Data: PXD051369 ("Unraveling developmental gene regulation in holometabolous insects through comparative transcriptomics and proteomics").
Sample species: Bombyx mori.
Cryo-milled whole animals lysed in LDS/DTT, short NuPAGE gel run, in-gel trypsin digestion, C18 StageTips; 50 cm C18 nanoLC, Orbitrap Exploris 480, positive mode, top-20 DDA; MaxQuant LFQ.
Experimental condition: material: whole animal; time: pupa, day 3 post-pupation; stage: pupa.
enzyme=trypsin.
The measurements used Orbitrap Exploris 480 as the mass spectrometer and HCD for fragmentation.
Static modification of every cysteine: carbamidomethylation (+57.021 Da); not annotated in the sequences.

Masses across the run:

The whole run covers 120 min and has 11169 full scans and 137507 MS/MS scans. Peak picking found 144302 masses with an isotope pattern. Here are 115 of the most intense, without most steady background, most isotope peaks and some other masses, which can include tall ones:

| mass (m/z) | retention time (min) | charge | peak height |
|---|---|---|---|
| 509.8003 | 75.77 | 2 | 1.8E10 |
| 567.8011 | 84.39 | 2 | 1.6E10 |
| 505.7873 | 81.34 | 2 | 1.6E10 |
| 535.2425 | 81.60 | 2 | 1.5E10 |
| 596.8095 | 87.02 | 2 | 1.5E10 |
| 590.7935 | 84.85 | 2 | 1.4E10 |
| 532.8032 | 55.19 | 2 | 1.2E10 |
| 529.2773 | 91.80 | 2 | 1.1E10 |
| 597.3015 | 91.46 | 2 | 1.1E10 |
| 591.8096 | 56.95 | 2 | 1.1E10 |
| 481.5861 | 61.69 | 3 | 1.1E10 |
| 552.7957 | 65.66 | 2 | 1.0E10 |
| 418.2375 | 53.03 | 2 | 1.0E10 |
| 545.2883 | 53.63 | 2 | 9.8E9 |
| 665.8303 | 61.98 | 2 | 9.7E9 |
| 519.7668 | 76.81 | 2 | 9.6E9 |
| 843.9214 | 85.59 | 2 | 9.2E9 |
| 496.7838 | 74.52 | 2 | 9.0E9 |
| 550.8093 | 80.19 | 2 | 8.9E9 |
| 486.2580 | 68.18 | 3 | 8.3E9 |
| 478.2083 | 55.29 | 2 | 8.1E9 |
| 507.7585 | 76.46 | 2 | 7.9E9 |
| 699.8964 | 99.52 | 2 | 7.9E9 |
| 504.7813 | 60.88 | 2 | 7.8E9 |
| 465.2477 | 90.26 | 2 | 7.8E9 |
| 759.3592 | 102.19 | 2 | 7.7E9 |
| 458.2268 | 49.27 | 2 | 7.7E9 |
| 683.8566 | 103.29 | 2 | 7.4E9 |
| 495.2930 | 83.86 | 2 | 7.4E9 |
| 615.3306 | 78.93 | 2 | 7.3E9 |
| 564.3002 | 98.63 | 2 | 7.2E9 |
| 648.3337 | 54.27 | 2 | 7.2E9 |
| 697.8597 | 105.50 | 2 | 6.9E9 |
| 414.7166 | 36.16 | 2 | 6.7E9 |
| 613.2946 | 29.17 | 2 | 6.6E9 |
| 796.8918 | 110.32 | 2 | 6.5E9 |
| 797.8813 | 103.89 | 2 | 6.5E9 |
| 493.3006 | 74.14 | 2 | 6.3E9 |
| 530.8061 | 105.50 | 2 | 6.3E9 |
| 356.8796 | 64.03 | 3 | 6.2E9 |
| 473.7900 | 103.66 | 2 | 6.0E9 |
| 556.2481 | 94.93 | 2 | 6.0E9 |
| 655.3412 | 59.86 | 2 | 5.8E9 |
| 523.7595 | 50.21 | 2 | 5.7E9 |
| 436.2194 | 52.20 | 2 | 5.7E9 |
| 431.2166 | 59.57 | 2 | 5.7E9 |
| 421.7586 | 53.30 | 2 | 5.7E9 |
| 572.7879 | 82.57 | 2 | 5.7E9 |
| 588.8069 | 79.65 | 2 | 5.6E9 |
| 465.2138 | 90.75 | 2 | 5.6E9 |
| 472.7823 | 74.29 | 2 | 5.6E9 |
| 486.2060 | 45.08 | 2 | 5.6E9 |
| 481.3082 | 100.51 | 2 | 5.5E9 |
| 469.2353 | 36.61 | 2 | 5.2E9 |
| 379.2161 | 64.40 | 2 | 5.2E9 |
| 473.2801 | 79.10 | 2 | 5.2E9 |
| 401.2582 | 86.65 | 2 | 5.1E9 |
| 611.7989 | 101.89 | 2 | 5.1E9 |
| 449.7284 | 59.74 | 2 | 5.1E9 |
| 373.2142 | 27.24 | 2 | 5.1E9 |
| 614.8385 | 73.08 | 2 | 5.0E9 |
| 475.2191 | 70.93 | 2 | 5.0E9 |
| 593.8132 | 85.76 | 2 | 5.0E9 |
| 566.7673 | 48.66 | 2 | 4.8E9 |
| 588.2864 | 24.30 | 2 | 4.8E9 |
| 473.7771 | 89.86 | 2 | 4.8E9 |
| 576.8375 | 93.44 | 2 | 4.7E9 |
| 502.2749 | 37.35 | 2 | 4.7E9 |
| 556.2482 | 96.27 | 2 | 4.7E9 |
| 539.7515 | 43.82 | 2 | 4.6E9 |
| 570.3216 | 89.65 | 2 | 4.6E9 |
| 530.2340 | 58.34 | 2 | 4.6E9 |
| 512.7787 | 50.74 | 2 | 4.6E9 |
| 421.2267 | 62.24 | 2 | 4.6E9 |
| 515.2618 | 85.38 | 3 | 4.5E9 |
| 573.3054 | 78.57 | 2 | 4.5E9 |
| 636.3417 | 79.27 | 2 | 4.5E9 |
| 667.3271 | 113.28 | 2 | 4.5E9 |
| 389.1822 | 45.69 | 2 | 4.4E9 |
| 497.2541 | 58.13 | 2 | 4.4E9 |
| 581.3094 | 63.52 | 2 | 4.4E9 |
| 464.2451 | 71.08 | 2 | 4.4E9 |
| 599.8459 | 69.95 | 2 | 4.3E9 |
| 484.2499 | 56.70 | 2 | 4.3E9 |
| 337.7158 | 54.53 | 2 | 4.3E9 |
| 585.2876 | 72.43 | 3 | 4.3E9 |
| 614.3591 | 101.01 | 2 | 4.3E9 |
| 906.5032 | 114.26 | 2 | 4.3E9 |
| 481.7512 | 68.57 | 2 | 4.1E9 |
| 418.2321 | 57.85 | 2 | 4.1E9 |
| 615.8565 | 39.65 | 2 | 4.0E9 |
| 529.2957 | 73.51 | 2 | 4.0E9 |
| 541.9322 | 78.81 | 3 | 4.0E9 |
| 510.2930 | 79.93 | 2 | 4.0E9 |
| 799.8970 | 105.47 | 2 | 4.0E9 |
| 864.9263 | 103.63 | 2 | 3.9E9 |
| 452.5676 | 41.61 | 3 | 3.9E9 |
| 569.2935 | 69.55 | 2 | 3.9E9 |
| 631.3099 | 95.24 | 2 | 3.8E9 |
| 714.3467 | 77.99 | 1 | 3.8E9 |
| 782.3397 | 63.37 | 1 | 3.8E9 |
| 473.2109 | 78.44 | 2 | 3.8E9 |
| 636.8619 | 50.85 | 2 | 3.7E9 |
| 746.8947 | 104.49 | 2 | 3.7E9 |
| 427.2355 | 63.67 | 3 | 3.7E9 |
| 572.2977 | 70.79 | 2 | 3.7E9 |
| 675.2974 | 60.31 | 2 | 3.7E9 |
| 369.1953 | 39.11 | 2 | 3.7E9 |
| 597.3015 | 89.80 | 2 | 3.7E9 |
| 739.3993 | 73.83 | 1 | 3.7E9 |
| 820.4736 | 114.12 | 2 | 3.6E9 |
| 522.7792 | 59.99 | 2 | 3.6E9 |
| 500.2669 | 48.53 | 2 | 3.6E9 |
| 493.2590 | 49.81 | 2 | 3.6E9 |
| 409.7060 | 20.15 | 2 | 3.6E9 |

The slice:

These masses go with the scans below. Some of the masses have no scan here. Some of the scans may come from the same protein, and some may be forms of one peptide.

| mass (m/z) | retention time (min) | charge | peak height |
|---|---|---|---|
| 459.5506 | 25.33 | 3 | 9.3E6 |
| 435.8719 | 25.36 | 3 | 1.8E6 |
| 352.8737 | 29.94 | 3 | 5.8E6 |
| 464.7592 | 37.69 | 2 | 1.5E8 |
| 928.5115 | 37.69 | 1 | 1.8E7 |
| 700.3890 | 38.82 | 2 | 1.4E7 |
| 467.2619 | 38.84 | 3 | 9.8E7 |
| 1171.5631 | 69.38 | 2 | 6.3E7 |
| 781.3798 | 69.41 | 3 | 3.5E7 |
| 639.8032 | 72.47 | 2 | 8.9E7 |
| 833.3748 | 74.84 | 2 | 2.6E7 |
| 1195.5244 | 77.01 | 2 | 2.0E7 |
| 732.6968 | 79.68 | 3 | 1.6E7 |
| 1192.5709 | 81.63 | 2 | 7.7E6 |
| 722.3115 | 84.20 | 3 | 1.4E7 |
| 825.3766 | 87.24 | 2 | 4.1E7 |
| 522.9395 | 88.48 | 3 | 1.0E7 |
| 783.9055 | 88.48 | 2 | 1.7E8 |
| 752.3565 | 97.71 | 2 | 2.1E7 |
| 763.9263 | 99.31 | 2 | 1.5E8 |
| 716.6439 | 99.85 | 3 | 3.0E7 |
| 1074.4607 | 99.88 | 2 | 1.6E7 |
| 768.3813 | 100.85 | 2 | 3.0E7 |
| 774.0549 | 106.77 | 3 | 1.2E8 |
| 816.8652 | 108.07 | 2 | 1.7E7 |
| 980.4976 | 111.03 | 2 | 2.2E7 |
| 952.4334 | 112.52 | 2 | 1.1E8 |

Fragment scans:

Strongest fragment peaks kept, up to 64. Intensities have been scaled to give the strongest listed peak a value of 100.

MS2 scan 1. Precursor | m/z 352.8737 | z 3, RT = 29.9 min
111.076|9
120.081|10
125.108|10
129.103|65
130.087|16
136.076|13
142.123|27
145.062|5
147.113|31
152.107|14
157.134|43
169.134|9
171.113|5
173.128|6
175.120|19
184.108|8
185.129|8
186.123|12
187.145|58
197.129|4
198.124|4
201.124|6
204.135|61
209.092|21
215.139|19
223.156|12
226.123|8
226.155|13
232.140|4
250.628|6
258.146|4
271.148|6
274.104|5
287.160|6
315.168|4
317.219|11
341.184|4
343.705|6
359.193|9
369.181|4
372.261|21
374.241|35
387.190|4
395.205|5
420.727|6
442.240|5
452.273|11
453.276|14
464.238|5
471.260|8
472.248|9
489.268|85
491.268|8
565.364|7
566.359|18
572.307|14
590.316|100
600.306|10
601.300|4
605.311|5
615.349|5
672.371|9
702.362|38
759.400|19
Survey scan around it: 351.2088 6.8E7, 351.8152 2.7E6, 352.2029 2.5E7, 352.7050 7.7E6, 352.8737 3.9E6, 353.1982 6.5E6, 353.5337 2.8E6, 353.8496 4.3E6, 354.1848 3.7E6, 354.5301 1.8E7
Putative peptide: AIISGGADPKK
Reliability: confident, 99%
Fragment ions:
129.103,y1-H2O
157.134,a2
147.113,y1
372.261,y3
759.400,y8
130.087,y1-NH3
672.371,y7
185.129,b2
615.349,y6

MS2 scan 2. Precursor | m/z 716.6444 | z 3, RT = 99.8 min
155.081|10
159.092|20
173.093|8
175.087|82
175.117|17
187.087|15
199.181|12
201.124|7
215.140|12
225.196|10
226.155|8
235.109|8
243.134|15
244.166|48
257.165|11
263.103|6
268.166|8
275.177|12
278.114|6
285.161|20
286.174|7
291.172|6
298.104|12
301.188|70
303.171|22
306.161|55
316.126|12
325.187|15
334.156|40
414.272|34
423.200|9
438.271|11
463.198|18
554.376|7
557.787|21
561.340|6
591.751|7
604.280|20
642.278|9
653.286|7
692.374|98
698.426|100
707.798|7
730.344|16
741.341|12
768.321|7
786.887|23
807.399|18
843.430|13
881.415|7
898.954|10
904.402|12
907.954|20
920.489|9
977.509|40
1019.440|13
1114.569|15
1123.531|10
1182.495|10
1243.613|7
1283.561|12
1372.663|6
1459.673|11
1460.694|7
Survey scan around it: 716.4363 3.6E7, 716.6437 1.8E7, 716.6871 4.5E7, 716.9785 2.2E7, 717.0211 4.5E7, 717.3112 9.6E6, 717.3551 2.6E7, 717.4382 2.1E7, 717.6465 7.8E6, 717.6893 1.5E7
Putative peptide: EADFLSAMTYDYHGGWER
Reliability: fairly confident, 90%
Fragment ions:
604.280,y5
159.092,immonium W
175.117,y1
1019.440,y8
904.402,y7
1283.561,y10
298.104,b3-H2O
741.341,y6
1182.495,y9
642.278,y10²⁺
173.093,a2
591.751,y9²⁺
707.798,y11²⁺
Another precursor seems to contribute: FWEIISEEHGIDPTGVYR [z=3] - b2 334.156, b3 463.198, y6 692.374, y7 807.399, y8 920.489, y9 977.509, y10 1114.569, y11 1243.613, y13 1459.673

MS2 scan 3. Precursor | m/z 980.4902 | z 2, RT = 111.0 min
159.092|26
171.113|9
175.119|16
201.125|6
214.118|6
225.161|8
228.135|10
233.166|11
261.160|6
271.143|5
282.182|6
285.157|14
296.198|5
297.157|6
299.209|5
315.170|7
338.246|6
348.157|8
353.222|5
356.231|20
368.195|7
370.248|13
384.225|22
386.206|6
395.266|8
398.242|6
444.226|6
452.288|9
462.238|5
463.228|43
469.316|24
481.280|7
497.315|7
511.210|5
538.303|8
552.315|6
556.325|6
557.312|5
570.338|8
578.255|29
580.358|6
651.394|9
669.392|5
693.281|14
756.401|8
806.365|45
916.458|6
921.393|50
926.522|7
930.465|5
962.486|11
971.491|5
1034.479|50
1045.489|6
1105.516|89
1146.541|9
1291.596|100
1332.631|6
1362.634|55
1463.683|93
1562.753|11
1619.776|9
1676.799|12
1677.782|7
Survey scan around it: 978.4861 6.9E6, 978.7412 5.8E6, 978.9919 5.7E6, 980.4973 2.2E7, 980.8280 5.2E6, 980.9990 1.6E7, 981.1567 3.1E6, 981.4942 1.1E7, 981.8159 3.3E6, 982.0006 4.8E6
Putative peptide: LGLGGVTAWAIDLDDSSNR
Reliability: confident, 99%
Fragment ions:
1291.596,y11
1463.683,y13
1105.516,y10
1362.634,y12
921.393,y8
1034.479,y9
806.365,y7
463.228,y4
578.255,y5
159.092,immonium W
469.316,a6
175.119,y1
285.157,int. GLGG
693.281,y6
370.248,a5
1676.799,y16
1562.753,y14
228.135,int. GLG
171.113,b2
1619.776,y15
497.315,b6
926.522,b10
315.170,int. GGVT
398.242,b5
201.125,int. VT
214.118,int. GGV
669.392,b8
971.491,prec-H2O²⁺

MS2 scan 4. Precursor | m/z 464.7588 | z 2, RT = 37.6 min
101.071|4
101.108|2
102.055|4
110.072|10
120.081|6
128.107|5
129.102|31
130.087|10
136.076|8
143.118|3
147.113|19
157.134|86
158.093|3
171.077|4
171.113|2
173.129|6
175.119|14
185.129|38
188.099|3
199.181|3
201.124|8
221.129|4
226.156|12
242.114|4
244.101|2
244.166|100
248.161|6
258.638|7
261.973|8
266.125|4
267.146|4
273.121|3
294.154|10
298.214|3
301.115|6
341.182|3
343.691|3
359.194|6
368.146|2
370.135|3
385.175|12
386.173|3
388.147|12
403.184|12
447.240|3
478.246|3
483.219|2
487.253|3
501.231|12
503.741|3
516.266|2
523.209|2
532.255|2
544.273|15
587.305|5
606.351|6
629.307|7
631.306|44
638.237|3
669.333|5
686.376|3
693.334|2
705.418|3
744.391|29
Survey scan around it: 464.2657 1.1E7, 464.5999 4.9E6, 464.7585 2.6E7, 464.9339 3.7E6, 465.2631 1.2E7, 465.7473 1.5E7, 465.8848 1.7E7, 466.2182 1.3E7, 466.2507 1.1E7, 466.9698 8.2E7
Against scan 1, this peptide measures about 128.10 Da lighter. Recurring here: scan 1's b2 and y1. Shifted by that mass: scan 1's y3 to 244.166 (y2 here), y6 to 487.253 (y5 here), y7 to 544.273 (y6 here), y8 to 631.306 (y7 here).
Putative peptide: AIISGGADPK
Reliability: confident, 99%
Fragment ions:
244.166,y2
157.134,a2
631.306,y7
185.129,b2
129.102,y1-H2O
744.391,y8
147.113,y1
544.273,y6
226.156,y2-H2O
130.087,y1-NH3
201.124,int. IS
173.129,int. IS-CO
301.115,int. GGAD
359.194,y3
273.121,int. SGGA
487.253,y5
341.182,y3-H2O
298.214,b3
101.108,immonium K

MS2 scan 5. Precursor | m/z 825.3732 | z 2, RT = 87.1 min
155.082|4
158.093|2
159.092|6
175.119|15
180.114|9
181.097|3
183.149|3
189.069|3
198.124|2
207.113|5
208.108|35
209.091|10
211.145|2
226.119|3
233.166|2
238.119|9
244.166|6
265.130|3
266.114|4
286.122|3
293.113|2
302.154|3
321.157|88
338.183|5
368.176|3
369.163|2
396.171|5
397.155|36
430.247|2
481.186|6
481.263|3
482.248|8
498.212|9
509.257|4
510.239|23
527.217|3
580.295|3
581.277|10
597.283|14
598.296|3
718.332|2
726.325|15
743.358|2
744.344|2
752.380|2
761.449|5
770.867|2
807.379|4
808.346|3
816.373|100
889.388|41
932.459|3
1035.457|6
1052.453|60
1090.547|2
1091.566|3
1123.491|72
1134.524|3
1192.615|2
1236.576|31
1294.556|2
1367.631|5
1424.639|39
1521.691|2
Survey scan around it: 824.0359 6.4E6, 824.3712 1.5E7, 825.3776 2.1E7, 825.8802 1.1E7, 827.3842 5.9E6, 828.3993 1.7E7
Putative peptide: QPGMLAYYEVCYR
Reliability: fairly confident, 90%
Fragment ions:
816.373,prec-H2O²⁺
321.157,y2-NH3
1123.491,y8
1052.453,y7
889.388,y6
1424.639,y11
397.155,b4-NH3
208.108,b2-H2O
1236.576,y9
510.239,b5-NH3
175.119,y1
726.325,y5
597.283,y4
209.091,b2-NH3
581.277,b6-NH3
498.212,y3
481.186,y3-NH3
1035.457,b9-H2O
396.171,b4-H2O
338.183,y2
155.082,int. PG
509.257,b5-H2O
266.114,b3-NH3
265.130,b3-H2O
580.295,b6-H2O
189.069,int. GM
1134.524,b10-H2O
302.154,int. GML
286.122,int. PGM
527.217,int. AYYE
226.119,b2
1294.556,b11-H2O
743.358,b7-H2O
198.124,a2
1521.691,y12
744.344,b7-NH3
293.113,int. YE
158.093,y1-NH3

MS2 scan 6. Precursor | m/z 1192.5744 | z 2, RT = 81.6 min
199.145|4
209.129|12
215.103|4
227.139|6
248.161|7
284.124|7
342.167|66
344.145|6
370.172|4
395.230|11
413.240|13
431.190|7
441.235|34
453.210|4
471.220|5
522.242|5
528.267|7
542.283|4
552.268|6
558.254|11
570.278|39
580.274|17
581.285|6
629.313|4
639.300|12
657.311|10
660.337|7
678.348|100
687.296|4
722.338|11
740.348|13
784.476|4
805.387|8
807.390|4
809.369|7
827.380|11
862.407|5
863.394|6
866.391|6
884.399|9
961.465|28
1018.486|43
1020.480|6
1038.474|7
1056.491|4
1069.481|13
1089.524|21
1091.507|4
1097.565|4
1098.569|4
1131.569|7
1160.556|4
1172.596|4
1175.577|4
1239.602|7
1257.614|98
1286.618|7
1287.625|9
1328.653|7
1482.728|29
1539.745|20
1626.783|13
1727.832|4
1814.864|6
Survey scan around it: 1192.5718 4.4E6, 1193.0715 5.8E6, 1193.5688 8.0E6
Putative peptide: (ac)-LADVESTSGPGAPAAGPGEPGEFTK
Reliability: fairly confident, 90%
Fragment ions:
678.348,y6
1257.614,y13
342.167,b3
1018.486,y10
570.278,b5
441.235,b4
1482.728,y16
961.465,y9
1089.524,y11
1539.745,y17
413.240,a4
740.348,b7-H2O
1626.783,y18
209.129,b2-H2O
639.300,b6-H2O
827.380,b8-H2O
395.230,y3
657.311,b6
884.399,b9-H2O
805.387,y18-NH3²⁺
1328.653,y14
284.124,int. PGE
660.337,y6-H2O
1038.474,b11-H2O
1239.602,y13-H2O
248.161,y2
552.268,b5-H2O
227.139,b2
1814.864,y20
344.145,int. DVE
1727.832,y19
199.145,a2
1056.491,b11
1160.556,y12
807.390,y7
629.313,y13²⁺
542.283,a5
215.103,int. DV

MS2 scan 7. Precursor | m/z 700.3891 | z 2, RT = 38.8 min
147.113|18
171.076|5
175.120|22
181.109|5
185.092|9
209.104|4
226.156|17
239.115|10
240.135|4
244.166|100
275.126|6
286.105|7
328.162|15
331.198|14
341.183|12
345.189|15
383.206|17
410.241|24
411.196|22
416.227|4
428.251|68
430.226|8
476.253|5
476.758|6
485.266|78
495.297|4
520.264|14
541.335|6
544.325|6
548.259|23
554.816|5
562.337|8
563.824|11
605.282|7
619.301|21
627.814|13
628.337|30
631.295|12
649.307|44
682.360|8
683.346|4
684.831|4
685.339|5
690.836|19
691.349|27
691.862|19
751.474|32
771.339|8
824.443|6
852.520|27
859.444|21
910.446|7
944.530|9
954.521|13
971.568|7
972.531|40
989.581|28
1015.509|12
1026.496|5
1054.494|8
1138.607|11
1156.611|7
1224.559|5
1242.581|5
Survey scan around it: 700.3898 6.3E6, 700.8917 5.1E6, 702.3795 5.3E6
Putative peptide: TTAHHTPLIPSPK
Reliability: confident, 99%
Fragment ions:
244.166,y2
428.251,y4
649.307,b6
972.531,b9
751.474,y7
989.581,y9
852.520,y8
410.241,y4-H2O
548.259,b5
411.196,b4
859.444,b8
147.113,y1
383.206,a4
226.156,y2-H2O
331.198,y3
520.264,a5
954.521,b9-H2O
631.295,b6-H2O
1138.607,b11-H2O
563.824,y10²⁺
239.115,int. HT
185.092,b2-H2O
944.530,a9
430.226,b8²⁺
1156.611,b11
971.568,y9-H2O
275.126,int. HH
541.335,y5
181.109,int. AH-CO
554.816,y10-H2O²⁺
495.297,y9²⁺
209.104,int. AH

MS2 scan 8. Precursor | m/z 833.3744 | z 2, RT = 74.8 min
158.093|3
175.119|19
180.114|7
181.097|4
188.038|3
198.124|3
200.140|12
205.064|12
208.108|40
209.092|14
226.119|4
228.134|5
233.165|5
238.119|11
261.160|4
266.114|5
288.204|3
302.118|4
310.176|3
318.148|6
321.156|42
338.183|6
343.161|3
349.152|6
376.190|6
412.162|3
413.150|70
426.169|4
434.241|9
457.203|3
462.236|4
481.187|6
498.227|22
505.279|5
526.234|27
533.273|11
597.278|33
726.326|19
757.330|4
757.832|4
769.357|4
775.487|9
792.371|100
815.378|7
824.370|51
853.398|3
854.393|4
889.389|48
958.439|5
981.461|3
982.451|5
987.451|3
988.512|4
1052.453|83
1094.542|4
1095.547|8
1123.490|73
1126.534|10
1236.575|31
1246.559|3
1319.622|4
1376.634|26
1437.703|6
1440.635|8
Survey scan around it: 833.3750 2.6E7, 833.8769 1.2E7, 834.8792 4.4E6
Compared with scan 5, the neutral mass is about 16.00 Da heavier. Shared peaks include scan 5's y1, y2, y4, y5, y6, y7, y8 and y9. Moved by the same mass: scan 5's y11 to 1440.635.
Putative peptide: QPGM(ox)LAYYEVCYR
Reliability: confident, 99%
Fragment ions:
1052.453,y7
1123.490,y8
413.150,b4-NH3
824.370,prec-H2O²⁺
889.389,y6
321.156,y2-NH3
208.108,b2-H2O
597.278,y4
1236.575,y9
526.234,b5-NH3
1376.634,y11-CH4SO
175.119,y1
726.326,y5
209.092,b2-NH3
205.064,int. GM(ox)
1440.635,y11
481.187,y3-NH3
338.183,y2
318.148,int. GM(ox)L
266.114,b3-NH3
302.118,int. PGM(ox)
226.119,b2
198.124,a2
158.093,y1-NH3
412.162,b4-H2O
Another precursor seems to contribute: NINDILQYQYHSR [z=2] - b2 228.134, b4 457.203, y6 853.398, y7 981.461, y8 1094.542

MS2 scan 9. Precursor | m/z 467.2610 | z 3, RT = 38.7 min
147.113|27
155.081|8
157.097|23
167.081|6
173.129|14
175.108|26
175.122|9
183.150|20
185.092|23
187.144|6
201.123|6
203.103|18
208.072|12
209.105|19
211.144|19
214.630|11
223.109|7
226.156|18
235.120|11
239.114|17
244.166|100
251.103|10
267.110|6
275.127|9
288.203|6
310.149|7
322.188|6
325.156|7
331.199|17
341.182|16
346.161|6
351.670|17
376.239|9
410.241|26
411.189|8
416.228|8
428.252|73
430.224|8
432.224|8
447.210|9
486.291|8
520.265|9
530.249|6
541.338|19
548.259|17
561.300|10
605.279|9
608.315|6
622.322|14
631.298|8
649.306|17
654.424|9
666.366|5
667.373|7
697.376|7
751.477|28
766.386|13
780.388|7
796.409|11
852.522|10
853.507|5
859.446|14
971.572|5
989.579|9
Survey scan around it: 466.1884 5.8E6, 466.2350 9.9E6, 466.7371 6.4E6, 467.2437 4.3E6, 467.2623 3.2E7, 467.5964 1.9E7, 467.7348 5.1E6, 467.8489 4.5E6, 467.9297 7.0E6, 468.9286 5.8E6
Same neutral mass as scan 7, at another charge and at about the same time. The peaks in common include scan 7's y1, y2, y3, y4, y5, y7, y8 and y9.
Putative peptide: TTAHHTPLIPSPK
Reliability: confident, 99%
Fragment ions:
244.166,y2
428.252,y4
751.477,y7
147.113,y1
175.108,a2
410.241,y4-H2O
157.097,y3-H2O²⁺
185.092,b2-H2O
183.150,int. PL-CO
211.144,int. PL
209.105,int. AH
541.338,y5
203.103,b2
226.156,y2-H2O
649.306,b6
548.259,b5
239.114,int. HT
331.199,y3
859.446,b8
214.630,y4²⁺
852.522,y8
376.239,y7²⁺
275.127,int. HH
447.210,int. TAHH
520.265,a5
654.424,y6
989.579,y9
486.291,y9-H2O²⁺
430.224,b8²⁺
631.298,b6-H2O
325.156,b6²⁺
310.149,int. TAH
346.161,int. AHH
530.249,b5-H2O
971.572,y9-H2O

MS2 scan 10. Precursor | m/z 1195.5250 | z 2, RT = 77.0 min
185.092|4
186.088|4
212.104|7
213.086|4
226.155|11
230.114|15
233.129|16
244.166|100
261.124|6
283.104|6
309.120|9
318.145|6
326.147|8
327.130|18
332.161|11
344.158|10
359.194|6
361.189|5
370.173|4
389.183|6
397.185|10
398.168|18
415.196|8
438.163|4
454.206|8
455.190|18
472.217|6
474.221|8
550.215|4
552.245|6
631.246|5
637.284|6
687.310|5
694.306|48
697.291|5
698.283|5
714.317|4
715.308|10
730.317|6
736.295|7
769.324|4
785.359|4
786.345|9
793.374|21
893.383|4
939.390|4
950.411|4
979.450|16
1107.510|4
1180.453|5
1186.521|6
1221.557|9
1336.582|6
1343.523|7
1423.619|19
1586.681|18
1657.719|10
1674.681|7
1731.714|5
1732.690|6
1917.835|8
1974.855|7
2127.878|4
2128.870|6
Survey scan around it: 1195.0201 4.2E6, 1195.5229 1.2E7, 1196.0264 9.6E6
Putative peptide: QTNAGPYAYSDNQWVGYDDPK with an M+1 precursor
Reliability: confident, 99%
Fragment ions:
244.166,y2
694.306,y6
793.374,y7
1423.619,y12
455.190,b5-NH3
398.168,b4-NH3
327.130,b3-NH3
1586.681,y13
979.450,y8
233.129,int. PY-CO
230.114,b2
226.155,y2-H2O
332.161,int. PYA
344.158,b3
1657.719,y14
715.308,b7-NH3
397.185,b4-H2O
786.345,b8-NH3
1221.557,y10
474.221,y4
1917.835,y16
326.147,b3-H2O
454.206,b5-H2O
415.196,b4
212.104,b2-H2O
1974.855,y17
2128.870,b19-NH3
1336.582,y11
637.284,y5
261.124,int. PY
318.145,int. GPY
472.217,b5
552.245,b6-NH3
389.183,int. AGPY
359.194,y3
1186.521,prec-NH3²⁺
2127.878,b19-H2O
213.086,b2-NH3
714.317,b7-H2O
950.411,y16-H2O²⁺
186.088,int. NA
1107.510,y9
785.359,b8-H2O

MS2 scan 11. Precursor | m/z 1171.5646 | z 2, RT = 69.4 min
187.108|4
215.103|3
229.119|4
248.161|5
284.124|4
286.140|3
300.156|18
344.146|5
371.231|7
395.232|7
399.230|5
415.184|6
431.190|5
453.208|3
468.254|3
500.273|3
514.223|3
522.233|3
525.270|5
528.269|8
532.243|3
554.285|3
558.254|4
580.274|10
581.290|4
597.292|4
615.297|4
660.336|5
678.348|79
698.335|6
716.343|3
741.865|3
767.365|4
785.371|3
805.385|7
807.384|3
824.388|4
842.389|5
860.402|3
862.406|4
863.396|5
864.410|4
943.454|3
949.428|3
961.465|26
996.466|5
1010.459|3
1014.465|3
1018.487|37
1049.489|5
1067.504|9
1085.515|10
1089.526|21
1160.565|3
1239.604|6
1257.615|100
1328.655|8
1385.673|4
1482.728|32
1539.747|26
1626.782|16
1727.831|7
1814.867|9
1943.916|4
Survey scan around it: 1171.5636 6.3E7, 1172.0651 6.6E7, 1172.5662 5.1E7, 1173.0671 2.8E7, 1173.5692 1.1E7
Compared with scan 6, this peptide measures about 42.02 Da lighter. Shared peaks include that scan's y12, y13, y14, y16, y17, y18, y19 and y20. Shifted by that mass: scan 6's b5 to 528.269, b6 to 615.297.
Putative peptide: LADVESTSGPGAPAAGPGEPGEFTK
Reliability: confident, 99%
Fragment ions:
1257.615,y13
678.348,y6
1018.487,y10
1482.728,y16
1539.747,y17
961.465,y9
1089.526,y11
300.156,b3
1626.782,y18
1085.515,b12
1814.867,y20
1067.504,b12-H2O
1328.655,y14
528.269,b5
371.231,a4
395.232,y3
1727.831,y19
805.385,y18-NH3²⁺
415.184,int. ADVE
698.335,b7-H2O
1239.604,y13-H2O
344.146,int. DVE
996.466,b11-H2O
660.336,y6-H2O
399.230,b4
248.161,y2
842.389,b9-H2O
615.297,b6
1385.673,y15
187.108,int. DV-CO
581.290,y5
864.410,y8
597.292,b6-H2O
284.124,int. PGE
1943.916,y21
229.119,int. VE
785.371,b8-H2O
1160.565,y12
215.103,int. DV
807.384,y7
500.273,a5
943.454,y9-H2O
860.402,b9
532.243,int. PGEFT
741.865,y16²⁺
716.343,b7
286.140,int. ADV

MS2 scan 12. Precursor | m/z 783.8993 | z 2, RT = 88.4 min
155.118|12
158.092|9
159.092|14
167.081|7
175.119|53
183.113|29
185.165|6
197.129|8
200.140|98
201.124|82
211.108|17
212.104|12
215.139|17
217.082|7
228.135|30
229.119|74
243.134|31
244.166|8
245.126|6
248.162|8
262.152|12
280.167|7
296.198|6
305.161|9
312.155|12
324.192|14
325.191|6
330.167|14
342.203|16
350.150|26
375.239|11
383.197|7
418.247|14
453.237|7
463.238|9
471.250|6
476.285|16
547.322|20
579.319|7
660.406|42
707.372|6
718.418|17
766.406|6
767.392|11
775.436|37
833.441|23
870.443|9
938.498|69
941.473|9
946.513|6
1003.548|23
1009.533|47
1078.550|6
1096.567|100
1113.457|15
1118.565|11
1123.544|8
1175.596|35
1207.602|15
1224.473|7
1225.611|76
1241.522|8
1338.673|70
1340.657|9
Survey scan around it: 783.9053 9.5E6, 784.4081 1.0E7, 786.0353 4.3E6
Putative peptide: EVIESAYDLATISR
Reliability: fairly confident, 90%
Fragment ions:
1096.567,y10
201.124,a2
1225.611,y11
229.119,b2
938.498,y8
175.119,y1
1009.533,y9
660.406,y6
775.436,y7
243.134,int. IE
547.322,y5
211.108,b2-H2O
215.139,int. TI
476.285,y4
342.203,b3
1207.602,y11-H2O
330.167,int. IES
324.192,b3-H2O
262.152,y2
312.155,int. IES-H2O
375.239,y3
158.092,y1-NH3
197.129,int. TI-H2O
217.082,int. ES
453.237,b4-H2O
1078.550,y10-H2O
471.250,b4
245.126,y2-NH3

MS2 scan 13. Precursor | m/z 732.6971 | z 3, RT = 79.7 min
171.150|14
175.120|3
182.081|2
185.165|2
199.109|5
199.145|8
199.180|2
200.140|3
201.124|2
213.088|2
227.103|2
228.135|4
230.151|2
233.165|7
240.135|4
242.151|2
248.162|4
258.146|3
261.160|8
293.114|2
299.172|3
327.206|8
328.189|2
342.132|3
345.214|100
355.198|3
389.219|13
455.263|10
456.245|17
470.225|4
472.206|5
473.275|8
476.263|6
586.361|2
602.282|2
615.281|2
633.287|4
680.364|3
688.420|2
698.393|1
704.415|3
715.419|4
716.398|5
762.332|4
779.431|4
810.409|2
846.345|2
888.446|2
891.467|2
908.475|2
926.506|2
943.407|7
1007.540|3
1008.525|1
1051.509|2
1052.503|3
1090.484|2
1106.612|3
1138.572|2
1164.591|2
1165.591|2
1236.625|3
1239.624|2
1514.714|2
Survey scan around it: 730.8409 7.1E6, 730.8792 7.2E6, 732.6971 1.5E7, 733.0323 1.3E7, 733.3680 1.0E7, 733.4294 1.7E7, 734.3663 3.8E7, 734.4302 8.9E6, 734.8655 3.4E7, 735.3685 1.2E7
Putative peptide: VVEPEKPVEVFPDEKYEY
Reliability: confident, 99%
Fragment ions:
171.150,a2
199.145,b2
943.407,y7
472.206,y7²⁺
779.431,b7
1007.540,b9
1106.612,b10
293.114,y2-H2O
182.081,y1
1090.484,y8
328.189,b3
1514.714,y12
846.345,y6
602.282,y4

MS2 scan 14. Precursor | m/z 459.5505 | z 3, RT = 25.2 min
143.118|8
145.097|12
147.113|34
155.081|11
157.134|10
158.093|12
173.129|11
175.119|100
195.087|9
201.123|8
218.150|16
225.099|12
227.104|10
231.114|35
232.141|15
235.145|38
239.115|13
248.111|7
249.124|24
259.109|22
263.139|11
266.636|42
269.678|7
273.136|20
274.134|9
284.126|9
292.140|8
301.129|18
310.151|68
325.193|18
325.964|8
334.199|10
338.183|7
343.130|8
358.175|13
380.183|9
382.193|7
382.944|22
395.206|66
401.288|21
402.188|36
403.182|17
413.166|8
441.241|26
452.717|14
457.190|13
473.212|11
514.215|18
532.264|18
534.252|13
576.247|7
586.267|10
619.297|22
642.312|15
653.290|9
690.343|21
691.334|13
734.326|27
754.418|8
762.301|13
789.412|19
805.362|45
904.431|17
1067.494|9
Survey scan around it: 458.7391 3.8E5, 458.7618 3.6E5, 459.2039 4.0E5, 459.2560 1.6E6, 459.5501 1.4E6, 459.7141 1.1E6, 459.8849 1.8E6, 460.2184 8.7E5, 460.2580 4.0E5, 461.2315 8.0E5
Putative peptide: ATHYVADSHGYR
Reliability: confident, 99%
Fragment ions:
175.119,y1
310.151,b3
395.206,y3
805.362,y7
266.636,y4²⁺
235.145,int. YV-CO
402.188,y10³⁺
734.326,y6
619.297,y5
273.136,int. HY-CO
301.129,int. HY
532.264,y4
403.182,y7²⁺
904.431,y8
452.717,y8²⁺
534.252,y9²⁺
239.115,int. TH
225.099,int. SH
158.093,y1-NH3
145.097,a2
263.139,int. YV
155.081,b2-H2O
473.212,b4
1067.494,y9
195.087,int. HG
292.140,b3-H2O
338.183,y2

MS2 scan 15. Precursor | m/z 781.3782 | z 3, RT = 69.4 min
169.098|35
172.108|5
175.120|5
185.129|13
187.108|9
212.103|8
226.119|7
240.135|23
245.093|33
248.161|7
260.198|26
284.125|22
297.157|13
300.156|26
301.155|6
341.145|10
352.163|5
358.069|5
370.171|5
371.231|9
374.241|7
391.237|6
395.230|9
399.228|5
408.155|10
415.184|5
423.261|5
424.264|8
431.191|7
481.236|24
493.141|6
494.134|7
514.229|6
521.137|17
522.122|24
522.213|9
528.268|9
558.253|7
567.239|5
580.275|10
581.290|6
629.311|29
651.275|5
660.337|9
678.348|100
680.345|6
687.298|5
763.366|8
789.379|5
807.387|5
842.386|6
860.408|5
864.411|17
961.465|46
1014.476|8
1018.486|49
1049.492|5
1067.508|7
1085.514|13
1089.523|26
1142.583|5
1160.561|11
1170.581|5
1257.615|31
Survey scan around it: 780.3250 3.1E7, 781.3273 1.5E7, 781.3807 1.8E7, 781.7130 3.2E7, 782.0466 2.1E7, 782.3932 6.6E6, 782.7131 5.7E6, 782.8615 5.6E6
The same neutral mass as scan 11, in a different charge state and at about the same time. Shared peaks include that scan's y6, y7, y8, y9, y10, y11, y12 and y13.
Putative peptide: LADVESTSGPGAPAAGPGEPGEFTK
Reliability: confident, 99%
Fragment ions:
678.348,y6
1018.486,y10
961.465,y9
169.098,int. AP
1257.615,y13
629.311,y13²⁺
1089.523,y11
300.156,b3
481.236,y9²⁺
240.135,int. APA
284.125,int. PGE
864.411,y8
185.129,b2
1085.514,b12
297.157,int. GAPA
1160.561,y12
341.145,int. GPGE
660.337,y6-H2O
395.230,y3
371.231,a4
528.268,b5
1014.476,b11
212.103,int. GPG
226.119,int. PGA
431.191,int. PGEF
1067.508,b12-H2O
248.161,y2
581.290,y5
842.386,b9-H2O
399.228,b4
567.239,int. PGEPGE
807.387,y7
415.184,int. ADVE
789.379,y7-H2O
860.408,b9

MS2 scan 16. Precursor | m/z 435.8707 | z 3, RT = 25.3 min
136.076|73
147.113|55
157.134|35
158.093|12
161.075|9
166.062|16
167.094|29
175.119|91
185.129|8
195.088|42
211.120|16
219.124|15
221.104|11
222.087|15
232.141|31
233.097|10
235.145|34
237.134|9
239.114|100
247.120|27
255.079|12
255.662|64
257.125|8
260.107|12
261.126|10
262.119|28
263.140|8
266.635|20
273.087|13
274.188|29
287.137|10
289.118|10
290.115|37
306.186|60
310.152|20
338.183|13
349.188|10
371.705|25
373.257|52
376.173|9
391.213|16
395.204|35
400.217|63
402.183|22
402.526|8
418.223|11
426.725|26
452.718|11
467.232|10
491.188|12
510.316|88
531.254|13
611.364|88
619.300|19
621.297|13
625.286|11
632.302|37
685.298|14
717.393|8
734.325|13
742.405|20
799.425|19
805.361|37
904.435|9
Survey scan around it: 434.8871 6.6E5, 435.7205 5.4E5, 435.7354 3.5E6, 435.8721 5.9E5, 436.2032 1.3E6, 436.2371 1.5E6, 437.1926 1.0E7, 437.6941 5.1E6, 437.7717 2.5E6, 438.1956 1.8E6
Compared with scan 14, this peptide measures about 71.04 Da lighter. The two peak together, so the shorter may have broken off the longer in the ion source. Shared peaks include scan 14's y2, y3, y4²⁺, y5, y6, y7, y8 and y8²⁺. Shifted by that mass: scan 14's b3 to 239.114 (b2 here), b4 to 402.183 (b3 here).
Putative peptide: THYVADSHGYR
Reliability: confident, 99%
Fragment ions:
239.114,b2
175.119,y1
136.076,immonium Y
805.361,y7
395.204,y3
402.183,b3
310.152,y5²⁺
266.635,y4²⁺
619.300,y5
211.120,a2
338.183,y2
734.325,y6
158.093,y1-NH3
452.718,y8²⁺
221.104,b2-H2O
904.435,y8

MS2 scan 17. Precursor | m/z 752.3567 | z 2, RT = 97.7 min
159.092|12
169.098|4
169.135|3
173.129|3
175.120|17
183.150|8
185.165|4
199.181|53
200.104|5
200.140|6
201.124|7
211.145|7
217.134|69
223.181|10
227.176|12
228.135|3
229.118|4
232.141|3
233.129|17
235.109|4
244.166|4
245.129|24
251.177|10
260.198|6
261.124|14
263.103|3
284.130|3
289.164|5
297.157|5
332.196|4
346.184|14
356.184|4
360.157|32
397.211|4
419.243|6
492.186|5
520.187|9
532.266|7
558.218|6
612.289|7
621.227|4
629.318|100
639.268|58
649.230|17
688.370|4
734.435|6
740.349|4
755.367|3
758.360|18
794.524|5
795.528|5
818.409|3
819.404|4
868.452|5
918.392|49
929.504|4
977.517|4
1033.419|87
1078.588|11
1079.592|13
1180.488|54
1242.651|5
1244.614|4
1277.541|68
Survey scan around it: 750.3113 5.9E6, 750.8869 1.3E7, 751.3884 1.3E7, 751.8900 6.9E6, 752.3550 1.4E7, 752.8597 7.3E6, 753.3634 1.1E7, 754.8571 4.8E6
Putative peptide: LIPFDCEPWGGGR
Reliability: confident, 99%
Fragment ions:
629.318,y6
1033.419,y9
217.134,int. PF-CO
1277.541,y11
1180.488,y10
199.181,a2
918.392,y8
360.157,int. PFD
245.129,int. PF
758.360,y7
175.120,y1
649.230,int. PFDCE
346.184,y4
227.176,b2
159.092,immonium W
520.187,int. PFDC
183.150,int. IP-CO
532.266,y5
211.145,int. IP
612.289,y6-NH3
289.164,y3
740.349,y7-H2O
235.109,int. FD-CO
232.141,y2
263.103,int. FD

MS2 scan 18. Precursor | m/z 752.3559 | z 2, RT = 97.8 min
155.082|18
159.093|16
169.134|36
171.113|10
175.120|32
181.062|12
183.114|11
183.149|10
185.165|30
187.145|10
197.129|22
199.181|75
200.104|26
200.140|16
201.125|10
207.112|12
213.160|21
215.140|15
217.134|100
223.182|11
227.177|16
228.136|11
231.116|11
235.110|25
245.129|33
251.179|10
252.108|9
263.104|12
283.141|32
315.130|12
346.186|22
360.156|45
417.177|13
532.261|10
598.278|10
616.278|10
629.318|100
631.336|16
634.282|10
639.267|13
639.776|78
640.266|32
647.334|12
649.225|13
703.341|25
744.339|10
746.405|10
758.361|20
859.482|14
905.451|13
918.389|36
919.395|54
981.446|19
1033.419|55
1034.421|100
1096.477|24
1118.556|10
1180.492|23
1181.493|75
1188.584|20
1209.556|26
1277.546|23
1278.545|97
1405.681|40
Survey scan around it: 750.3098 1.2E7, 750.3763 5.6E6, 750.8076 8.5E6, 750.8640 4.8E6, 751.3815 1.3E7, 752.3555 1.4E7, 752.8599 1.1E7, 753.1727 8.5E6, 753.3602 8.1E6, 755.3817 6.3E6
The same precursor as scan 17 and at about the same time. Shared peaks include scan 17's y4, y5, y6, y7, y8, y9, y10 and y11.
Putative peptide: LIPFDCEPWGGGR
Reliability: confident, 99%
Fragment ions:
629.318,y6
199.181,a2
1033.419,y9
360.156,int. PFD
918.389,y8
175.120,y1
1277.546,y11
1180.492,y10
346.186,y4
758.361,y7
227.177,b2
159.093,immonium W
639.267,y11²⁺
532.261,y5

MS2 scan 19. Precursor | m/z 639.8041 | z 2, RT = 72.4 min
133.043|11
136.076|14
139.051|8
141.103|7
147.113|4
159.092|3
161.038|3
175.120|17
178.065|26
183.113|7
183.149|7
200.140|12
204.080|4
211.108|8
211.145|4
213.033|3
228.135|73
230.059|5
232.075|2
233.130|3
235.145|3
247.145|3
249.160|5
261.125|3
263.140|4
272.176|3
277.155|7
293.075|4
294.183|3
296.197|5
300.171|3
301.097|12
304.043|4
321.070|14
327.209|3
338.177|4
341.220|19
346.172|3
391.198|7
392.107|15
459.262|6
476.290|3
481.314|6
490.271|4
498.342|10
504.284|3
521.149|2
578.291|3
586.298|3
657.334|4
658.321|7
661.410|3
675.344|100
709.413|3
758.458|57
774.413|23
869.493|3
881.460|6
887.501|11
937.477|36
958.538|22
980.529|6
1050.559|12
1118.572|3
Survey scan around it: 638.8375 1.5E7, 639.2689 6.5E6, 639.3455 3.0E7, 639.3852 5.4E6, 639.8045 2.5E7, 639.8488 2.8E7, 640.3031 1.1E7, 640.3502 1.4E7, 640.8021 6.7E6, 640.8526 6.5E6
Putative peptide: CCAEPYPLLR
Reliability: confident, 99%
Fragment ions:
758.458,y6
958.538,y8
175.120,y1
392.107,b3
321.070,b2
136.076,immonium Y
887.501,y7
133.043,a1
498.342,y4
481.314,y4-NH3
293.075,a2
869.493,y7-H2O
1118.572,y9
661.410,y5
521.149,b4
Another precursor seems to contribute: LNIYVPSAASSR [z=2] - b2 228.135, b3 341.220, b4 504.284, y6 578.291, y7 675.344, y8 774.413, y9 937.477, y10 1050.559

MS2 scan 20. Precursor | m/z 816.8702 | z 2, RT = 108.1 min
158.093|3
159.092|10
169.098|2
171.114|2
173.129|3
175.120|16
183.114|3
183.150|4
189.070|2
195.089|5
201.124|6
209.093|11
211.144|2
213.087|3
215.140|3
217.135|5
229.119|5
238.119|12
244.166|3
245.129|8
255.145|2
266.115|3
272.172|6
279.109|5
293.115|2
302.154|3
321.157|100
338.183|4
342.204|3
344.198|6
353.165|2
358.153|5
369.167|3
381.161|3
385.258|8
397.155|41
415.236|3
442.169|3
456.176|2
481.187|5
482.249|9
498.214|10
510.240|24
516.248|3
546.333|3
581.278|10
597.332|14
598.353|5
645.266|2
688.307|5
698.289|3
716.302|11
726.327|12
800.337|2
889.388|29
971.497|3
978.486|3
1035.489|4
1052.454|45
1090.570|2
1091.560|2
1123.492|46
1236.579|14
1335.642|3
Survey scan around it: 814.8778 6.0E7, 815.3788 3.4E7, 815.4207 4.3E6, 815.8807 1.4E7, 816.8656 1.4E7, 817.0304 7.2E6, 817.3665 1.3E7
Relative to scan 5, this peptide measures about 17.01 Da lighter. The peaks in common include scan 5's y1, y2, y3, y5, y6, y7, y8 and y9.
Putative peptide: (pyro)-QPGMLAYYEVCYR
Reliability: fairly confident, 90%
Fragment ions:
321.157,y2-NH3
1123.492,y8
1052.454,y7
397.155,b4
889.388,y6
510.240,b5
175.120,y1
1236.579,y9
726.327,y5
238.119,a3
209.093,b2
498.214,y3
581.278,b6
201.124,int. EV-CO
481.187,y3-NH3
229.119,int. EV
338.183,y2
266.115,b3
158.093,y1-NH3
302.154,int. GML
456.176,int. YYE
293.115,int. YE
189.070,int. GM

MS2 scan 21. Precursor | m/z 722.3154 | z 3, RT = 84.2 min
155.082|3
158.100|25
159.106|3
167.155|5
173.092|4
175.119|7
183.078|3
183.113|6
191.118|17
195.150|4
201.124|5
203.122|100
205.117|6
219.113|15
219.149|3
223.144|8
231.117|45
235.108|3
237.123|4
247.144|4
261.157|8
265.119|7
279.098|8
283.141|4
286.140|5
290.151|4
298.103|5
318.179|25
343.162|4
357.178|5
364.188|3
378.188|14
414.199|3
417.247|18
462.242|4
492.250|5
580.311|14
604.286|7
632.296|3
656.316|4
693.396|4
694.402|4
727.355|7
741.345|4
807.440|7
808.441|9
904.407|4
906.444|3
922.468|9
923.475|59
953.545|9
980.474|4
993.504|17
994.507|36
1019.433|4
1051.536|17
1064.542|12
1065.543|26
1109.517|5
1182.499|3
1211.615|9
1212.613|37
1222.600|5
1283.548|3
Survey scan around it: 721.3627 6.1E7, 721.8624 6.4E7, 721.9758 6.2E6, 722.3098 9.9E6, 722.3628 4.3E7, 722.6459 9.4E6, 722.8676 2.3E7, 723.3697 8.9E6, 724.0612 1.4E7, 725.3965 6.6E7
Putative peptide: EADFLSAM(ox)TYDYHGGWER with an M+1 precursor
Reliability: fairly confident, 90%
Fragment ions:
604.286,y5
175.119,y1
298.103,b3-H2O
741.345,y6
904.407,y7
1019.433,y8
173.092,a2
1182.499,y9
183.078,b2-H2O
1283.548,y10

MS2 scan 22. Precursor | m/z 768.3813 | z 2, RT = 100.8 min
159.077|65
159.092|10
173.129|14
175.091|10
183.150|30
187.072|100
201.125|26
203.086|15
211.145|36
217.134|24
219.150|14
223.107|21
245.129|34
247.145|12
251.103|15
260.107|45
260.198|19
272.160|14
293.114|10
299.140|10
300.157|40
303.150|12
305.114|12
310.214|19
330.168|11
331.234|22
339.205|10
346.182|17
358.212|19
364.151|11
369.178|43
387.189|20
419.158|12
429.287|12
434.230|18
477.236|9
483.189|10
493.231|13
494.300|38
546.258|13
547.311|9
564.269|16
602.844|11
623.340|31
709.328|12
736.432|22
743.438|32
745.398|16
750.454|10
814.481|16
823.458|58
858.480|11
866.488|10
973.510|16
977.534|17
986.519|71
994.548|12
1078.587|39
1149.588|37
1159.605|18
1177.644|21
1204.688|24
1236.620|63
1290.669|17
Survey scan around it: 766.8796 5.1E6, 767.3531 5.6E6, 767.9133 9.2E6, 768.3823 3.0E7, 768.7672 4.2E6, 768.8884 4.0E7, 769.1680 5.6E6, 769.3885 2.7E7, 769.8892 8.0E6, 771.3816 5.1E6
Putative peptide: DALSYYSIEYAIK
Reliability: fairly confident, 90%
Fragment ions:
187.072,b2
986.519,y8
159.077,a2
1236.620,y10
823.458,y7
369.178,b4-H2O
300.157,b3
494.300,y4
1149.588,y9
623.340,y5
201.125,int. LS
331.234,y3
736.432,y6
223.107,int. SY-CO
387.189,b4
260.198,y2
251.103,int. SY
272.160,a3
173.129,int. LS-CO
493.231,int. YSIE
364.151,int. EYA
330.168,int. SIE
293.114,int. EY
477.236,int. IEYA

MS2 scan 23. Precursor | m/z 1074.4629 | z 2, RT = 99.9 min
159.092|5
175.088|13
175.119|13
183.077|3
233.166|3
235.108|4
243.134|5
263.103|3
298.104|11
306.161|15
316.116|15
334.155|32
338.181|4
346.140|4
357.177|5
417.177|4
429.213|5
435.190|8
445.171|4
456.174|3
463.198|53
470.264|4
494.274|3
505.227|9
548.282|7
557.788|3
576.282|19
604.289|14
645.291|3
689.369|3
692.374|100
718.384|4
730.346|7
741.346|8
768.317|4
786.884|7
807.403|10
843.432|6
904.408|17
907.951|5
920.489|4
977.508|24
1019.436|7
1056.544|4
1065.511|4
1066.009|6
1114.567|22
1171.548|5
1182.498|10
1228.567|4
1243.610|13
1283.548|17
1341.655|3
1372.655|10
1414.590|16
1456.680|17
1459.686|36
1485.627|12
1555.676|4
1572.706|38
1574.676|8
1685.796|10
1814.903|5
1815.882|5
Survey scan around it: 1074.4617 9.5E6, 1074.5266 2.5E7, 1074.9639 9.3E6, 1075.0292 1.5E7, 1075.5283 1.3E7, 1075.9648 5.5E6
Same neutral mass as scan 2, in a different charge state and at about the same time. The peaks in common include that scan's y1, y5, y6, y7, y8, y9 and y10.
Putative peptide: EADFLSAMTYDYHGGWER
Reliability: confident, 99%
Fragment ions:
1283.548,y10
904.408,y7
1414.590,y11
316.116,b3
604.289,y5
175.119,y1
1485.627,y12
298.104,b3-H2O
1182.498,y9
741.346,y6
1019.436,y8
159.092,immonium W
445.171,b4-H2O
645.291,b6-H2O
183.077,b2-H2O
Another precursor seems to contribute: FWEIISEEHGIDPTGVYR [z=2] - b2 334.155, y2 338.181, b3 463.198, y4 494.274, b4 576.282, b5 689.369, y6 692.374, y7 807.403, y8 920.489, y9 977.508, y10 1114.567, b9 1171.548, b10 1228.567, y11 1243.610, b11 1341.655, y12 1372.655, b12 1456.680, y13 1459.686, y16 1814.903

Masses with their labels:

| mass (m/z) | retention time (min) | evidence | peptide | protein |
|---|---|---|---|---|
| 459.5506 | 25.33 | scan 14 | ATHYVADSHGYR | Cuticle protein (A0A8R2R1I3) |
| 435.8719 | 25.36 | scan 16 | THYVADSHGYR | Cuticle protein (A0A8R2R1I3) |
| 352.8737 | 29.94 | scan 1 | AIISGGADPKK | BmChiR1 |
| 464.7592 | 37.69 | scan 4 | AIISGGADPK | BmChiR1 |
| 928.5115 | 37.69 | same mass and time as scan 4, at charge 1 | AIISGGADPK | BmChiR1 |
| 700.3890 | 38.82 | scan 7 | TTAHHTPLIPSPK | BmChiR1 |
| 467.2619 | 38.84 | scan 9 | TTAHHTPLIPSPK | BmChiR1 |
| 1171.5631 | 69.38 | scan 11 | LADVESTSGPGAPAAGPGEPGEFTK | BmChiR1 |
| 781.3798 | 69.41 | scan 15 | LADVESTSGPGAPAAGPGEPGEFTK | BmChiR1 |
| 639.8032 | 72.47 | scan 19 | CCAEPYPLLR | BmChiR1 |
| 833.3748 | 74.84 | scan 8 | QPGM(ox)LAYYEVCYR | BmChiR1 |
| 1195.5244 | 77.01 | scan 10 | QTNAGPYAYSDNQWVGYDDPK with an M+1 precursor | BmChiR1 |
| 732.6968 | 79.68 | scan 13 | VVEPEKPVEVFPDEKYEY | Cuticle protein (A0A8R2R1I3) |
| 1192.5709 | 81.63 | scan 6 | (ac)-LADVESTSGPGAPAAGPGEPGEFTK | BmChiR1 |
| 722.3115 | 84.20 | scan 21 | EADFLSAM(ox)TYDYHGGWER with an M+1 precursor | BmChiR1 |
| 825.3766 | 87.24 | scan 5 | QPGMLAYYEVCYR | BmChiR1 |
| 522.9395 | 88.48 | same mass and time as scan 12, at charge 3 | EVIESAYDLATISR | BmChiR1 |
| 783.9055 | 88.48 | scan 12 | EVIESAYDLATISR | BmChiR1 |
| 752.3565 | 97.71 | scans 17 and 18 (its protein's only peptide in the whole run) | LIPFDCEPWGGGR | Phosphohistidine phosphatase (Q2F5N5) (rests on one peptide) |
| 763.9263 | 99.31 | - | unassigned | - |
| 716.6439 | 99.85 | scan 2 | EADFLSAMTYDYHGGWER | BmChiR1 |
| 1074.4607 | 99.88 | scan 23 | EADFLSAMTYDYHGGWER | BmChiR1 |
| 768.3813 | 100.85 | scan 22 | DALSYYSIEYAIK | BmChiR1 |
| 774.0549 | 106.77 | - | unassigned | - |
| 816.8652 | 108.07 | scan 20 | (pyro)-QPGMLAYYEVCYR | BmChiR1 |
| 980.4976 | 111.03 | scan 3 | LGLGGVTAWAIDLDDSSNR | BmChiR1 |
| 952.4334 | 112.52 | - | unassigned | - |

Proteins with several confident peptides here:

- Scans 1, 2, 3, 4, 5, 6, 7, 8, 9, 10, 11, 12, 15, 19, 20, 21, 22 and 23: 11 peptides of Chitinase-related protein 1 (BmChiR1, Q9BLI6). These scans cover residues 804-872, 886-923, 934-954 and 966-994 of its 1080 residues.
- Scans 13, 14 and 16: 3 peptides of Cuticle protein (693056, A0A8R2R1I3). These scans cover residues 151-180 of its 2191 residues.